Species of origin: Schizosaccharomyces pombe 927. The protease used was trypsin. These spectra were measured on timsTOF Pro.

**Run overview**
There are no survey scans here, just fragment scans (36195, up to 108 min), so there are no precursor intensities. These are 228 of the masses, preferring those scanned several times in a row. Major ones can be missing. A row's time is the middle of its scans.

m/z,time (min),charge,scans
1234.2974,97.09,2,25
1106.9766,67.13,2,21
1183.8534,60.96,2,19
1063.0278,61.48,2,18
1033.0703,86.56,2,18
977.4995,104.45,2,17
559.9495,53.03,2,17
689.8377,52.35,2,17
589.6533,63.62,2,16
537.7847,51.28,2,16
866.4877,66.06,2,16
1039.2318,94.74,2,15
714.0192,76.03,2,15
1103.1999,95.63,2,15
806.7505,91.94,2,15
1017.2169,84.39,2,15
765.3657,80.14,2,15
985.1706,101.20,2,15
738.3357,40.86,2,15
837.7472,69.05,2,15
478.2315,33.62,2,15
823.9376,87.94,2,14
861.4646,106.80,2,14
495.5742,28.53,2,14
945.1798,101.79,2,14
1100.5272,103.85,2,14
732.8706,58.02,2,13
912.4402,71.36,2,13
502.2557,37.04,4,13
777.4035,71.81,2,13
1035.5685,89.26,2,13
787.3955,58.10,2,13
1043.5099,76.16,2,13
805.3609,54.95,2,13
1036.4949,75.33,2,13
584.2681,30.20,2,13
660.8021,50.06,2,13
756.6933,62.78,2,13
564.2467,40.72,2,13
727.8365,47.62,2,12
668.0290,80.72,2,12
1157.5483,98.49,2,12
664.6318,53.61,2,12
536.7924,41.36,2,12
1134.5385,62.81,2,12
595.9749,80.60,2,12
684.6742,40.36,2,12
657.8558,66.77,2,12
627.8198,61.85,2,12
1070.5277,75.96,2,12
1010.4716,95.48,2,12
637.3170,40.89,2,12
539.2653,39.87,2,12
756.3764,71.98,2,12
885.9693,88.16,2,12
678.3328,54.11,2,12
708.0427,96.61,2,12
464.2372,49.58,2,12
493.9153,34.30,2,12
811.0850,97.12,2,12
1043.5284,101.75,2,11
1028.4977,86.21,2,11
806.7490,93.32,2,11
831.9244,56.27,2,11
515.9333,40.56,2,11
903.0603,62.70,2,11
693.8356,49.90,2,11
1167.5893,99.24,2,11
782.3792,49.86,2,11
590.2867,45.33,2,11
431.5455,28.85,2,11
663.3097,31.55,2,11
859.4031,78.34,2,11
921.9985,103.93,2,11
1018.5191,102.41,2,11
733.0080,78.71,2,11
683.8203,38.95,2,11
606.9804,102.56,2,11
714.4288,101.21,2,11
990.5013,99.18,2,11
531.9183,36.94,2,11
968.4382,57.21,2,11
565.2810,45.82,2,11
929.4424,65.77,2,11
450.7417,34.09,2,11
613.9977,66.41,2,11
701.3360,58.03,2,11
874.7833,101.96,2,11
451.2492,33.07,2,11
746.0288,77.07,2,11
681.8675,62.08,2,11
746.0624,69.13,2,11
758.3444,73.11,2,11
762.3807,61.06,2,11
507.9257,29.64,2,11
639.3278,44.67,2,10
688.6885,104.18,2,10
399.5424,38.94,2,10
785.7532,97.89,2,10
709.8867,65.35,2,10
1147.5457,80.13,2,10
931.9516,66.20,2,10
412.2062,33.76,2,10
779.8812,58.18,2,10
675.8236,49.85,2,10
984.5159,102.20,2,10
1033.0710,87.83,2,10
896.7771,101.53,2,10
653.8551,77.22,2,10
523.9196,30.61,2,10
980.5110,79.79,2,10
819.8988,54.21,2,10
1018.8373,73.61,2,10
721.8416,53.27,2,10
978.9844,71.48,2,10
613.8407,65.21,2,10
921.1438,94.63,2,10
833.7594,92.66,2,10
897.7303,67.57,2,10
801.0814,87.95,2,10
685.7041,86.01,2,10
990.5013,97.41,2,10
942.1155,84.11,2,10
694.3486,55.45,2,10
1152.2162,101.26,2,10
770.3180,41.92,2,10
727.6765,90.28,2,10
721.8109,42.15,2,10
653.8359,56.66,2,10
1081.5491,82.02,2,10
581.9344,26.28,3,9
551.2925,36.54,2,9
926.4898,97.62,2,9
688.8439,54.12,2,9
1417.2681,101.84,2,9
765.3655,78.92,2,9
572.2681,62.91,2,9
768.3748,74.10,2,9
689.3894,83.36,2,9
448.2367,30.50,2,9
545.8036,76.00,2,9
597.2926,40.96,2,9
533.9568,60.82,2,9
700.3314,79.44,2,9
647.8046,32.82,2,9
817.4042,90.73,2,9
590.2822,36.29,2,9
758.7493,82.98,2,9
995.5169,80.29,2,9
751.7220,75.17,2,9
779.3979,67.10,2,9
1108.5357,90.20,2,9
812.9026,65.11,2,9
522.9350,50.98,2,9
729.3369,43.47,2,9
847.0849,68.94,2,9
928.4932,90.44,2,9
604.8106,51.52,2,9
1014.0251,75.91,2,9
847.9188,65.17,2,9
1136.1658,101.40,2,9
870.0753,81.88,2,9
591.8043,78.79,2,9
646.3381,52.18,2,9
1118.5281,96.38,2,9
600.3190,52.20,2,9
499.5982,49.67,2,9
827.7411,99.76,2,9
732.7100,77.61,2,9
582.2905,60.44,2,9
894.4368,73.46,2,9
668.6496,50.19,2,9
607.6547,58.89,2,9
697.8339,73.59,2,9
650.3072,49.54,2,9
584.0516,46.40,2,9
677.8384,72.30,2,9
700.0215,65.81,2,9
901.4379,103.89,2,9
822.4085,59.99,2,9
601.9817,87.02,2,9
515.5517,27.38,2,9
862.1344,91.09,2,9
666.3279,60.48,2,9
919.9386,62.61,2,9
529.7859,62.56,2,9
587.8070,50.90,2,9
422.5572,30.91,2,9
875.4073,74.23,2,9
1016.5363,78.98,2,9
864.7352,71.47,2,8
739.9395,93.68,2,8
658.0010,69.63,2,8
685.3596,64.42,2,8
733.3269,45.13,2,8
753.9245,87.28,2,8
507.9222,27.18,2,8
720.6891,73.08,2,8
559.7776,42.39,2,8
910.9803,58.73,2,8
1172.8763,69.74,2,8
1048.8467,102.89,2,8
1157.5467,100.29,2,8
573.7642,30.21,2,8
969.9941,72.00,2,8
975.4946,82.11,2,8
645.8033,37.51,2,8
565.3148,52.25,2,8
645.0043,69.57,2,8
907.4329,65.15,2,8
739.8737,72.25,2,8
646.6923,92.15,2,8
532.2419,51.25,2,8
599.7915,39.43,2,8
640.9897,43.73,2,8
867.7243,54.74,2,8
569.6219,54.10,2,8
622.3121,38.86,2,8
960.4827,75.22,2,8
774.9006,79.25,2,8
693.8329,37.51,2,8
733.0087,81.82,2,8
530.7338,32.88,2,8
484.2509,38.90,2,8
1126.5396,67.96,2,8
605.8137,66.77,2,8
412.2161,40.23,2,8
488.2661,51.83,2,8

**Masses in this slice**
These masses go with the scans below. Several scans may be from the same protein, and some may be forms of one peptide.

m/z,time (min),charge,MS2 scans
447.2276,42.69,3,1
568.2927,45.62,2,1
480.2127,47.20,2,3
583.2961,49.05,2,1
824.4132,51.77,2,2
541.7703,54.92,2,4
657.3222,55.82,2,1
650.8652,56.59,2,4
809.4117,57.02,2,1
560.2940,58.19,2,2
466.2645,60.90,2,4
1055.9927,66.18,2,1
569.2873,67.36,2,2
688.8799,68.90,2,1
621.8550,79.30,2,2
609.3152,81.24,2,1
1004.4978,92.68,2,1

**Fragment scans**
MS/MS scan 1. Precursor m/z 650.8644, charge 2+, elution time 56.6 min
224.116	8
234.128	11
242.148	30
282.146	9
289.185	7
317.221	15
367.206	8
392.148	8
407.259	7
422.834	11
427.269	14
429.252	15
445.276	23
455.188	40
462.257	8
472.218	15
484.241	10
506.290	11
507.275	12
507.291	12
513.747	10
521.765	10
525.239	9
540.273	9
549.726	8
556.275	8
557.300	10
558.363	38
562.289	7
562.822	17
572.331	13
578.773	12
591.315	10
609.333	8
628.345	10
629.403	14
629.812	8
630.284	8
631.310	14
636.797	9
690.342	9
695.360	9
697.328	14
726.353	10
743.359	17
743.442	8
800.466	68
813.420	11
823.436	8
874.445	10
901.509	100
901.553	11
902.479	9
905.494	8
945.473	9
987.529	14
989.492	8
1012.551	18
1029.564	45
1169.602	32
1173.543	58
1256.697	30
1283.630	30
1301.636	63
Potential peptides:
#1 SAIQTGNALQGLK | 99%
Protein: Actin-related protein 2/3 complex subunit 5 (arc5, Q10316)
Labelled peaks: 317.221: y3 | 445.276: y4 | 558.363: y5 | 629.403: y6 | 743.442: y7 | 800.466: y8 | 901.509: y9 | 1029.564: y10 | 743.359: b8 | 427.269: y4-H2O | 1012.551: y10-NH3 | 506.290: y10-H2O^2 | 562.822: y11-H2O^2 | 484.241: b5-NH3 | 540.273: b6-H2O | 726.353: b8-NH3

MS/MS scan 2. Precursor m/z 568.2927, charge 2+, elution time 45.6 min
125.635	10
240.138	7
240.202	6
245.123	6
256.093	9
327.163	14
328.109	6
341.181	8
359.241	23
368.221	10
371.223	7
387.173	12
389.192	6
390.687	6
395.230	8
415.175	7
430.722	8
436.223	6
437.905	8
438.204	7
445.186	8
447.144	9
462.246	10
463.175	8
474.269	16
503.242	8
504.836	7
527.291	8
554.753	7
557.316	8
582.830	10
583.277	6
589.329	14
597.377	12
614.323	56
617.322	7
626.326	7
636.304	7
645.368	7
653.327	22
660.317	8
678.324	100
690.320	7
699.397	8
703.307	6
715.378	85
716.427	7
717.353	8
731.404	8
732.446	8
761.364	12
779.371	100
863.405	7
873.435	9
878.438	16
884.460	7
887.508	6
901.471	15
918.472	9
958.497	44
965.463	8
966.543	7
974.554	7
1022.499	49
Potential peptides:
#1 LGSVTGM[+15.9949]DLAR | 99%
Protein: Manganese transporter pdt1 (pdt1, Q10177)
Labelled peaks: 359.241: y3 | 474.269: y4 | 678.324: y6 | 779.371: y7 | 878.438: y8 | 965.463: y9 | 1022.499: y10 | 614.323: y6-CH4SO | 660.317: y6-H2O | 715.378: y7-CH4SO | 761.364: y7-H2O | 430.722: y8-H2O^2 | 901.471: y9-CH4SO | 958.497: y10-CH4SO | 503.242: y10-NH3^2 | 240.138: b3-H2O

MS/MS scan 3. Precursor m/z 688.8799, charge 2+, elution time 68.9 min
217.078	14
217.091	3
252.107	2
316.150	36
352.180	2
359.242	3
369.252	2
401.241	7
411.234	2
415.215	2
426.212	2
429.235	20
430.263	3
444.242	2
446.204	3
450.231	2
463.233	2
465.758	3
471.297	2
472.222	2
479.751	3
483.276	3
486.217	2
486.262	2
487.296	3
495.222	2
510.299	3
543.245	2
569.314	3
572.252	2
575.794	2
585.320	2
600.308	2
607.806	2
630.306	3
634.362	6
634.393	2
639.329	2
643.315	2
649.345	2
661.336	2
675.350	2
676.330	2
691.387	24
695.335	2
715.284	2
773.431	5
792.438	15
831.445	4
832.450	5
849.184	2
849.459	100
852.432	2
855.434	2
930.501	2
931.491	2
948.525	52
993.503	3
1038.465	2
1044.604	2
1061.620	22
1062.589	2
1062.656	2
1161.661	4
Potential peptides:
#1 SEVIVGTGFQAIR | 99%
Protein: C-4 methylsterol oxidase erg25 (erg25, Q9UUH4)
Labelled peaks: 359.242: y3 | 487.296: y4 | 634.362: y5 | 691.387: y6 | 792.438: y7 | 849.459: y8 | 948.525: y9 | 1061.620: y10 | 217.078: b2 | 316.150: b3 | 429.235: b4 | 585.320: b6 | 831.445: y8-H2O | 930.501: y9-H2O | 931.491: y9-NH3 | 465.758: y9-H2O^2 | 1044.604: y10-NH3 | 510.299: b5-H2O | 401.241: a4 | 369.252: int. VIVG

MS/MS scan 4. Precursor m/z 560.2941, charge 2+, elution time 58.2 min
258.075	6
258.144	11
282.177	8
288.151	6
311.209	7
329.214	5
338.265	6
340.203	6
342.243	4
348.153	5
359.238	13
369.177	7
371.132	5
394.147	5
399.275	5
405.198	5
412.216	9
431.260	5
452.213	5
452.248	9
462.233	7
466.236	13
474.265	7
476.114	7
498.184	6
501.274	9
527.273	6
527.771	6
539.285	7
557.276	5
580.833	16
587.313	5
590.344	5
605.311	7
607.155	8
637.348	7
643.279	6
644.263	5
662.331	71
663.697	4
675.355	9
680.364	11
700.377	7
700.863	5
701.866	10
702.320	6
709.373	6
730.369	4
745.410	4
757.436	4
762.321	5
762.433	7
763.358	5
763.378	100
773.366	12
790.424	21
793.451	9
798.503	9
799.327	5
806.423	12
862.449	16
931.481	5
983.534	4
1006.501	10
Relative to scan 2, the neutral mass is about 16.00 Da lighter. Shared peaks include that scan's y3 and y4. Shifted by that mass: that scan's y6 to 662.331, y7 to 763.378, y8 to 862.449, y10 to 1006.501.
Potential peptides:
#1 LGSVTGMDLAR | 99%
Protein: Manganese transporter pdt1 (pdt1, Q10177)
Labelled peaks: 359.238: y3 | 474.265: y4 | 605.311: y5 | 662.331: y6 | 763.378: y7 | 862.449: y8 | 1006.501: y10 | 258.144: b3 | 931.481: y9-H2O | 466.236: y9-H2O^2

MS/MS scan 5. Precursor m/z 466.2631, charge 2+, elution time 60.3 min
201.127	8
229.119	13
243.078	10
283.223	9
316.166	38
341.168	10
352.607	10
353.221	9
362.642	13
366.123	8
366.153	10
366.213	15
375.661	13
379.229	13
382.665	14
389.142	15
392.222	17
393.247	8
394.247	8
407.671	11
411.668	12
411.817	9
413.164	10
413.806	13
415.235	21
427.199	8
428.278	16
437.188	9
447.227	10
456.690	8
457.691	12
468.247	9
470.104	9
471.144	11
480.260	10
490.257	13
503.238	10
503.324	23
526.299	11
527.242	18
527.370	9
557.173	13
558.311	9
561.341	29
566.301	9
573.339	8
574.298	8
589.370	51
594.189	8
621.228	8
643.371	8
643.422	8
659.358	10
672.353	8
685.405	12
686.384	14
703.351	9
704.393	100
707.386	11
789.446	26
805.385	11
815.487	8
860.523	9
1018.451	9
Potential peptides:
#1 AADIPAFVK | 65%
#2 none of these | 35%
Protein: Actin-related protein 2/3 complex subunit 5 (arc5, Q10316), if the peptide is right
Labelled peaks: 393.247: y3 | 561.341: y5 | 789.446: y7 | 468.247: b5

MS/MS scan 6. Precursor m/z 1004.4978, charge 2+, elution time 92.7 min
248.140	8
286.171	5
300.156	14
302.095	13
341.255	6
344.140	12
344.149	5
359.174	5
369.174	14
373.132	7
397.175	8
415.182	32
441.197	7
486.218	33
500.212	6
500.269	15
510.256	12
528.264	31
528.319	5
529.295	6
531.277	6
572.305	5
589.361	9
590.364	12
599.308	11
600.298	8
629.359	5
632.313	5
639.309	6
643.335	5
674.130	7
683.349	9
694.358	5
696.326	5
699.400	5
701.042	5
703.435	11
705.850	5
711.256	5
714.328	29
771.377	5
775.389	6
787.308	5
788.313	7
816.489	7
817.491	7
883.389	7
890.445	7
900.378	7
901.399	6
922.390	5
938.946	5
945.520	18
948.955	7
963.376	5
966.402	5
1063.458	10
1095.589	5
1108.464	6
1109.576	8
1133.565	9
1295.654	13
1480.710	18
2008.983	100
Potential peptides:
#1 IDDALADGEYENLSEILK | 99%
Protein: NADH-ubiquinone oxidoreductase 51 kDa subunit homolog SPBC18E5.10, mitochondrial (SPBC18E5.10, O94500)
Labelled peaks: 589.361: y5 | 816.489: y7 | 945.520: y8 | 1480.710: y13 | 890.445: y16^2 | 344.149: b3 | 415.182: b4 | 528.264: b5 | 599.308: b6 | 714.328: b7 | 900.378: b9 | 1063.458: b10 | 639.309: y11-NH3^2 | 938.946: y17-H2O^2 | 397.175: b4-H2O | 510.256: b5-H2O | 696.326: b7-H2O | 500.269: a5 | 300.156: int. DAL | 302.095: int. DDA | 373.132: int. ADGE | 817.491: y7+i

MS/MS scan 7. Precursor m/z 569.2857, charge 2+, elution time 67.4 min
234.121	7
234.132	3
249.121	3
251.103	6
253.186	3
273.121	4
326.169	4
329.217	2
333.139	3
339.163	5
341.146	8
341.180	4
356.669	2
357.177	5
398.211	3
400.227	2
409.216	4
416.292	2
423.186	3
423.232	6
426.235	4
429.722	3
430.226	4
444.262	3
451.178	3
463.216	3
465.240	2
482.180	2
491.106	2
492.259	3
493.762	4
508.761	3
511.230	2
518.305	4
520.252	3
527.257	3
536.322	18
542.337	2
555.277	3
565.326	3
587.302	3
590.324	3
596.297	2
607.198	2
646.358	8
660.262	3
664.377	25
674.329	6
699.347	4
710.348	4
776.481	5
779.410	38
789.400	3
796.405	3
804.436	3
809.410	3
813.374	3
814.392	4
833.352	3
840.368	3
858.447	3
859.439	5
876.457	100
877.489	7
Potential peptides:
#1 NFPDQITFR | 99%
Protein: NADH-ubiquinone oxidoreductase 51 kDa subunit homolog SPBC18E5.10, mitochondrial (SPBC18E5.10, O94500)
Labelled peaks: 423.232: y3 | 536.322: y4 | 664.377: y5 | 779.410: y6 | 876.457: y7 | 518.305: y4-H2O | 646.358: y5-H2O | 858.447: y7-H2O | 859.439: y7-NH3 | 429.722: y7-H2O^2 | 430.226: y7-NH3^2 | 234.121: a2 | 249.121: int. TF | 341.146: int. PDQ | 357.177: int. DQI | 555.277: int. PDQIT

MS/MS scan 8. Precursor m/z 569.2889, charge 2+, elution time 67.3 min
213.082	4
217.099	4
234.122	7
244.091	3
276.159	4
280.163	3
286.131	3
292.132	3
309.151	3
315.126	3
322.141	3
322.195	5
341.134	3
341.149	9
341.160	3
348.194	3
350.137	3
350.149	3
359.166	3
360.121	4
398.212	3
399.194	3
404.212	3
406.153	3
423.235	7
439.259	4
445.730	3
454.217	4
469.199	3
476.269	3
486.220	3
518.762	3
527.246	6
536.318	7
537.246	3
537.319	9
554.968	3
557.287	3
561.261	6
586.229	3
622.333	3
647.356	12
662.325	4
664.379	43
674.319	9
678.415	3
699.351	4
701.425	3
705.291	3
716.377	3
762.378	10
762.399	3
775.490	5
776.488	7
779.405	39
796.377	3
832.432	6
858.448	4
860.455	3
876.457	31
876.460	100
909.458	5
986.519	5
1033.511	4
Same precursor as scan 7 and at about the same time. Recurring here: scan 7's y3, y4, y5, y6 and y7.
Potential peptides:
#1 NFPDQITFR | 99%
Protein: NADH-ubiquinone oxidoreductase 51 kDa subunit homolog SPBC18E5.10, mitochondrial (SPBC18E5.10, O94500)
Labelled peaks: 423.235: y3 | 536.318: y4 | 664.379: y5 | 779.405: y6 | 876.457: y7 | 647.356: y5-NH3 | 762.378: y6-NH3 | 858.448: y7-H2O | 341.160: b3-H2O | 234.122: a2

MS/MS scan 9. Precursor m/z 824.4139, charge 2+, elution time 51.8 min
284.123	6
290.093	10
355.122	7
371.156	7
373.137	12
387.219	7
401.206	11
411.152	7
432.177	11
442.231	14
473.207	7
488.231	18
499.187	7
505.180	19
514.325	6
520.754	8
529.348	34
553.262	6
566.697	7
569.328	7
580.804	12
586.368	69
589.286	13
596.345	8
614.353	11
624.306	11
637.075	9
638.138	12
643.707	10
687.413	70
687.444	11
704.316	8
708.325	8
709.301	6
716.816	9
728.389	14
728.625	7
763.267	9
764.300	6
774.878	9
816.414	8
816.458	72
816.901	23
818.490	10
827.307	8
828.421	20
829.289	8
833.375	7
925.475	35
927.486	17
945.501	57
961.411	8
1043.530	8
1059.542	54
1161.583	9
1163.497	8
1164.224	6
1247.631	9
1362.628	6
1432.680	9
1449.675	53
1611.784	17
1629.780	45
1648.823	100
Potential peptides:
#1 VVSDSTNEETGQLIR | 99%
Protein: Manganese transporter pdt1 (pdt1, Q10177)
Labelled peaks: 529.348: y4 | 586.368: y5 | 687.413: y6 | 816.458: y7 | 945.501: y8 | 1059.542: y9 | 580.804: y10^2 | 1247.631: y11 | 624.306: y11^2 | 1362.628: y12 | 1449.675: y13 | 774.878: y14^2 | 401.206: b4 | 488.231: b5 | 589.286: b6 | 961.411: b9 | 927.486: y8-H2O | 1432.680: y13-NH3 | 355.122: int. NEE-H2O | 373.137: int. NEE

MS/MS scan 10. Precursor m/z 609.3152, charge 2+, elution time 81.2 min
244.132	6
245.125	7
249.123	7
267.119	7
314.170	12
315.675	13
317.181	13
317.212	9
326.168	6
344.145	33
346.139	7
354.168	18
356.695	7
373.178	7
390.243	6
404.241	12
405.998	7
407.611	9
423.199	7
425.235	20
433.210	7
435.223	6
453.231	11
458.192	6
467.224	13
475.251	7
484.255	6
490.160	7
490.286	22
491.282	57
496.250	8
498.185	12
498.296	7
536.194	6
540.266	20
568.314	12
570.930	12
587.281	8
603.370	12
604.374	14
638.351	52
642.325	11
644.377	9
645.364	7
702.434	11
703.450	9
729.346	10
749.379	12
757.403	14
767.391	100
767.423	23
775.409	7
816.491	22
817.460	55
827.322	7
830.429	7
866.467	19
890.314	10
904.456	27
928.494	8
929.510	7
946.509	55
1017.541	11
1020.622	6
Potential peptides:
#1 DGVEDVIETLK | 99%
Protein: NADH-ubiquinone oxidoreductase 51 kDa subunit homolog SPBC18E5.10, mitochondrial (SPBC18E5.10, O94500)
Labelled peaks: 490.286: y4 | 603.370: y5 | 702.434: y6 | 817.460: y7 | 946.509: y8 | 928.494: y8-H2O | 498.185: b5-H2O | 244.132: a3

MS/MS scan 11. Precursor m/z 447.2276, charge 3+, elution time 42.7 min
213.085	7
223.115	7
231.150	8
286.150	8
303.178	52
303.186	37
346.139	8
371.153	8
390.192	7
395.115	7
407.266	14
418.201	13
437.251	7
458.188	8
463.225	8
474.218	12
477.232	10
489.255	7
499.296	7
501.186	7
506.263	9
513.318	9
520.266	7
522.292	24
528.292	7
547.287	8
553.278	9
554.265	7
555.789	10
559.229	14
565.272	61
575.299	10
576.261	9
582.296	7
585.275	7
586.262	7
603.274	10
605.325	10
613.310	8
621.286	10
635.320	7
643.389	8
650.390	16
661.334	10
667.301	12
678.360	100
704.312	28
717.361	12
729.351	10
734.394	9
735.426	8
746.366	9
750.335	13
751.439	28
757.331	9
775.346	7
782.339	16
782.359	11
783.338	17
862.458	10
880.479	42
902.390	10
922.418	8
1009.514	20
Potential peptides:
#1 ASATEETKDFIK | 99%
Protein: Small ribosomal subunit protein uS15m (mrps28, O13602)
Labelled peaks: 407.266: y3 | 522.292: y4 | 650.390: y5 | 751.439: y6 | 880.479: y7 | 1009.514: y8 | 555.789: y9^2 | 582.296: y10-H2O^2

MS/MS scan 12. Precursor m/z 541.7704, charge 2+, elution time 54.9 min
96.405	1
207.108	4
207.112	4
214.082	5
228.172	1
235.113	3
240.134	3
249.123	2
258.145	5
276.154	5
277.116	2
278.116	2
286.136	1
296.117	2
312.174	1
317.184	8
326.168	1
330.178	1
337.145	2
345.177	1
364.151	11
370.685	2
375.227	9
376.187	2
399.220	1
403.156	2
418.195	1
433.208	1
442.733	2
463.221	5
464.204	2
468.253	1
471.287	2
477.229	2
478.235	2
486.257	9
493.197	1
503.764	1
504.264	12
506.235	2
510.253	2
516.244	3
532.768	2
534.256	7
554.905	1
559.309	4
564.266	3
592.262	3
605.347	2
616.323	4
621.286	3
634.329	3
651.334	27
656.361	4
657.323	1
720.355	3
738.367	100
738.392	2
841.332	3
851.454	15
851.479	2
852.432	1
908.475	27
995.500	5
Potential peptides:
#1 SSGISFEVEK | 99%
Protein: Mitofissin (atg44, Q10167)
Labelled peaks: 276.154: y2 | 375.227: y3 | 504.264: y4 | 651.334: y5 | 326.168: y5^2 | 738.367: y6 | 851.454: y7 | 908.475: y8 | 995.500: y9 | 345.177: b4 | 258.145: y2-H2O | 486.257: y4-H2O | 720.355: y6-H2O | 214.082: b3-H2O | 317.184: a4 | 532.768: precursor-H2O^2 | 249.123: int. FE-CO | 277.116: int. FE | 364.151: int. SFE | 376.187: int. FEV | 463.221: int. SFEV

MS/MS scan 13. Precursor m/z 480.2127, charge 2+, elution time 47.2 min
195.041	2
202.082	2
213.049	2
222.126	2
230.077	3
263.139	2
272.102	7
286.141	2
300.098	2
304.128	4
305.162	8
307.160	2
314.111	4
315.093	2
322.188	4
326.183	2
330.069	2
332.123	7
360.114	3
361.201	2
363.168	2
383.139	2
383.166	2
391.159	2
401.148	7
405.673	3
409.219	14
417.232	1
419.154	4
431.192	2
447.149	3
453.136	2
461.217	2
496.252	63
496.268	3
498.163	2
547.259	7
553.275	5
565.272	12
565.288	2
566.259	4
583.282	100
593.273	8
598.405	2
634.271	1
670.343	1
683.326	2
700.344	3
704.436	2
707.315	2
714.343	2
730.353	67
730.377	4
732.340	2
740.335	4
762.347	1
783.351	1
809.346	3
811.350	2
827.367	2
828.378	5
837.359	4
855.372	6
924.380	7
Potential peptides:
#1 DNFSSSFR | 99%
Protein: C-4 methylsterol oxidase erg25 (erg25, Q9UUH4)
Labelled peaks: 322.188: y2 | 409.219: y3 | 496.252: y4 | 583.282: y5 | 730.353: y6 | 230.077: b2 | 305.162: y2-NH3 | 565.272: y5-H2O | 566.259: y5-NH3 | 827.367: y7-NH3 | 213.049: b2-NH3 | 447.149: b4-NH3 | 202.082: a2

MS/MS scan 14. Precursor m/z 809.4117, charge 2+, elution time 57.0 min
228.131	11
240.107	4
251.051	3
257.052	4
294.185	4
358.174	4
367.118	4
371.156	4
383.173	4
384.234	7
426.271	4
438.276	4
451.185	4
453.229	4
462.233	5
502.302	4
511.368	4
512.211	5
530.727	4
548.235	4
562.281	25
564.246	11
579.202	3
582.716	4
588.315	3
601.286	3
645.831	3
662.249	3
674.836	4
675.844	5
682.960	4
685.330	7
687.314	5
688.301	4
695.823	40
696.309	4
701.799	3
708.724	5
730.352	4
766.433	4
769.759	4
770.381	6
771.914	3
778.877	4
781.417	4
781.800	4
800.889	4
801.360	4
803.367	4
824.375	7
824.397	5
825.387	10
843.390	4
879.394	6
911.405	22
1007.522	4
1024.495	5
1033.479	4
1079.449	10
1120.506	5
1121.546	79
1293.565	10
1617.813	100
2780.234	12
Potential peptides:
#1 KVPTLAEQWEC[+57.0215]TR | 30%
#2 none of these | 70%
Protein: C-4 methylsterol oxidase erg25 (erg25, Q9UUH4), if the peptide is right
Labelled peaks: 879.394: y6 | 1079.449: y8 | 1293.565: y10 | 695.823: y11^2 | 426.271: b4 | 687.314: y11-NH3^2 | 800.889: precursor-NH3^2

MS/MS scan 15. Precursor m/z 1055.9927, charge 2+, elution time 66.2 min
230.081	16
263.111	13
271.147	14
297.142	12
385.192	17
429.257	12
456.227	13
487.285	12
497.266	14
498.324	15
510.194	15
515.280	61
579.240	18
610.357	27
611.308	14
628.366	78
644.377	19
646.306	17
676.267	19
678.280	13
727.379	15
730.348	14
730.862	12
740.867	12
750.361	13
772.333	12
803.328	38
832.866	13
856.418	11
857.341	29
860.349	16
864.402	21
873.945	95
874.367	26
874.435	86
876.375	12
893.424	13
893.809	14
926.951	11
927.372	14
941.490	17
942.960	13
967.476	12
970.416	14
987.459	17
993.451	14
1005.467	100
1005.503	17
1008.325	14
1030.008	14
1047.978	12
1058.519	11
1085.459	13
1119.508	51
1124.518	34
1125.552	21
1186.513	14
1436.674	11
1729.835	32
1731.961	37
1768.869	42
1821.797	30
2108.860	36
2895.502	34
Potential peptides:
#1 NDNPSFQALPYETTTQER | 90%
Protein: Skb1 localization factor 1 (slf1, Q9UT50)
Labelled peaks: 864.402: y7 | 1124.518: y9 | 803.328: b7 | 874.367: b8 | 987.459: b9 | 646.306: y11-NH3^2 | 510.194: b5-H2O | 857.341: b8-NH3 | 970.416: b9-NH3

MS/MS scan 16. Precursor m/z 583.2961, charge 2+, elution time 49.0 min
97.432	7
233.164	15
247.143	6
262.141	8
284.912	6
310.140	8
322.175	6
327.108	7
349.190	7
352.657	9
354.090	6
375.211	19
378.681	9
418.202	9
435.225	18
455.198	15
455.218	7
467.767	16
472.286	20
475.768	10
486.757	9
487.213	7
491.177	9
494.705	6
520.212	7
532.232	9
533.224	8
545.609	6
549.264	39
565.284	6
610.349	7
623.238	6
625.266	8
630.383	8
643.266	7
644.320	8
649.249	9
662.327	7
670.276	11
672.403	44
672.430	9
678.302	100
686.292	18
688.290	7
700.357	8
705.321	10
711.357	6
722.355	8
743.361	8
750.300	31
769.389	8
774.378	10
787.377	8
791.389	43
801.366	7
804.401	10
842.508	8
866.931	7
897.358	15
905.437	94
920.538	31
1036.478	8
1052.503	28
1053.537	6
Potential peptides:
#1 IFNIENSNSK | 99%
Protein: Small ribosomal subunit protein uS15m (mrps28, O13602)
Labelled peaks: 435.225: y4 | 549.264: y5 | 678.302: y6 | 791.389: y7 | 905.437: y8 | 1052.503: y9 | 532.232: y5-NH3 | 774.378: y7-NH3 | 801.366: b7-NH3 | 233.164: a2

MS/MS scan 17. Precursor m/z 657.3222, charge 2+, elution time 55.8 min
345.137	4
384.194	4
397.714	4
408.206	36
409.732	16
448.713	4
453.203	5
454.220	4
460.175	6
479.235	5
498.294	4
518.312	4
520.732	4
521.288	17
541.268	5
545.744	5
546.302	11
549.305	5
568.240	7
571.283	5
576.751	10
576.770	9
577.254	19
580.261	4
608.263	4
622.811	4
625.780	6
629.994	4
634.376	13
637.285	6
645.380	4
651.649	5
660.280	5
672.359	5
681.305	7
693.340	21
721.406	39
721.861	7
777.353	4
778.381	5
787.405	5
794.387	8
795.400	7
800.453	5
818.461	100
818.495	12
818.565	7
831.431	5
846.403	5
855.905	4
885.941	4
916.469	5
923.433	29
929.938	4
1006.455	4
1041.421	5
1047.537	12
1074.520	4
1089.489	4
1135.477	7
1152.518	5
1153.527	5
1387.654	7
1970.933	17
Potential peptides: no reliable match

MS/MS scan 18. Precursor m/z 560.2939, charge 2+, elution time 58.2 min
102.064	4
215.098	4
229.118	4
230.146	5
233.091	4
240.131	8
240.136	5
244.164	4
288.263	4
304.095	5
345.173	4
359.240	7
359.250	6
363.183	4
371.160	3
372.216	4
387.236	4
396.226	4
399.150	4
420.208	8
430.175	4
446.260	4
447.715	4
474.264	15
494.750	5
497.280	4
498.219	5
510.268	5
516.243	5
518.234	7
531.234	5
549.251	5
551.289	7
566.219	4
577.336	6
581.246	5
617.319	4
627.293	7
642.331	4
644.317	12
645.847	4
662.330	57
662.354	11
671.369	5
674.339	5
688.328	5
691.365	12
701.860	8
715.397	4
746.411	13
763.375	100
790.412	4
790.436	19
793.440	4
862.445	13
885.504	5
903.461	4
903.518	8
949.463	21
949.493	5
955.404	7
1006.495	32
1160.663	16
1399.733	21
The same precursor as scan 4 and at about the same time. Shared peaks include that scan's y3, y4, y6, y7, y8 and y10.
Potential peptides:
#1 LGSVTGMDLAR | 99%
Protein: Manganese transporter pdt1 (pdt1, Q10177)
Labelled peaks: 359.240: y3 | 474.264: y4 | 662.330: y6 | 763.375: y7 | 862.445: y8 | 1006.495: y10 | 644.317: y6-H2O | 494.750: y10-H2O^2 | 240.136: b3-H2O | 230.146: a3 | 551.289: precursor-H2O^2 | 229.118: int. DL | 304.095: int. GMD

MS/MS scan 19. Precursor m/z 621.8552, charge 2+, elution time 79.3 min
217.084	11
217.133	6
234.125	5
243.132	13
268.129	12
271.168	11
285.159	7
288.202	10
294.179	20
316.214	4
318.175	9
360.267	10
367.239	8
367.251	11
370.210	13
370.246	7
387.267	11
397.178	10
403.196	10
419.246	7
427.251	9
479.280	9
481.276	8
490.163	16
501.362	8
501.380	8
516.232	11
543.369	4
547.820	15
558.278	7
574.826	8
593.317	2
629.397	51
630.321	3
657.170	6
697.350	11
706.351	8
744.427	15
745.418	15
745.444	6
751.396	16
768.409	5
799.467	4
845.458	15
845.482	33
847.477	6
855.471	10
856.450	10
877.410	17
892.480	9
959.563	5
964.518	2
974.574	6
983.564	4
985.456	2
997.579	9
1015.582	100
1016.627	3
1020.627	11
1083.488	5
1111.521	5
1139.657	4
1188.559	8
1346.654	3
Potential peptides:
#1 NLGLTDELVLR | 99%
Protein: Small ribosomal subunit protein uS15m (mrps28, O13602)
Labelled peaks: 288.202: y2 | 387.267: y3 | 629.397: y5 | 744.427: y6 | 845.482: y7 | 1015.582: y9 | 285.159: b3 | 856.450: b8 | 370.246: y3-NH3 | 997.579: y9-H2O | 268.129: b3-NH3 | 481.276: b5-H2O

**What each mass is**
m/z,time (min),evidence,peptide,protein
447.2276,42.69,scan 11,ASATEETKDFIK,mrps28
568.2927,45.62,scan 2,LGSVTGM[+15.9949]DLAR,pdt1
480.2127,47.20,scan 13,DNFSSSFR,erg25
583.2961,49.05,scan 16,IFNIENSNSK,mrps28
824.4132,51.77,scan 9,VVSDSTNEETGQLIR,pdt1
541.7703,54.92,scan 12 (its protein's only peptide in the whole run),SSGISFEVEK,atg44 (rests on one peptide)
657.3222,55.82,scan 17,unassigned,-
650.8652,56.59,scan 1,SAIQTGNALQGLK,arc5
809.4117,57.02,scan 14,KVPTLAEQWEC[+57.0215]TR (only a guess),"erg25, if the peptide is right"
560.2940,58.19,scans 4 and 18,LGSVTGMDLAR,pdt1
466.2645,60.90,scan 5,AADIPAFVK (uncertain),"arc5, if the peptide is right"
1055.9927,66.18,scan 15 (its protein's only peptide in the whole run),NDNPSFQALPYETTTQER,slf1 (rests on one peptide)
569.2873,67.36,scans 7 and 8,NFPDQITFR,SPBC18E5.10
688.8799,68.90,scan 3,SEVIVGTGFQAIR,erg25
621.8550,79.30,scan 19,NLGLTDELVLR,mrps28
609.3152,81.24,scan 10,DGVEDVIETLK,SPBC18E5.10
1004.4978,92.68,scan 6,IDDALADGEYENLSEILK,SPBC18E5.10

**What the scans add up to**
- Scans 2, 4, 9 and 18: 2 peptides of Manganese transporter pdt1 (pdt1, Q10177). These scans cover residues 126-136 and 468-482 of its 521 residues.
- Scans 3 and 13: 2 peptides of C-4 methylsterol oxidase erg25 (erg25, Q9UUH4). These scans cover residues 5-17 and 261-268 of its 300 residues. Scan 14 may belong here too.
- Scans 6, 7, 8 and 10: 3 peptides of NADH-ubiquinone oxidoreductase 51 kDa subunit homolog SPBC18E5.10, mitochondrial (SPBC18E5.10, O94500). These scans cover residues 46-63, 385-395 and 440-448 of its 452 residues.
- Scans 11, 16 and 19: 3 peptides of Small ribosomal subunit protein uS15m (mrps28, O13602). These scans cover residues 123-134, 182-191 and 274-284 of its 288 residues.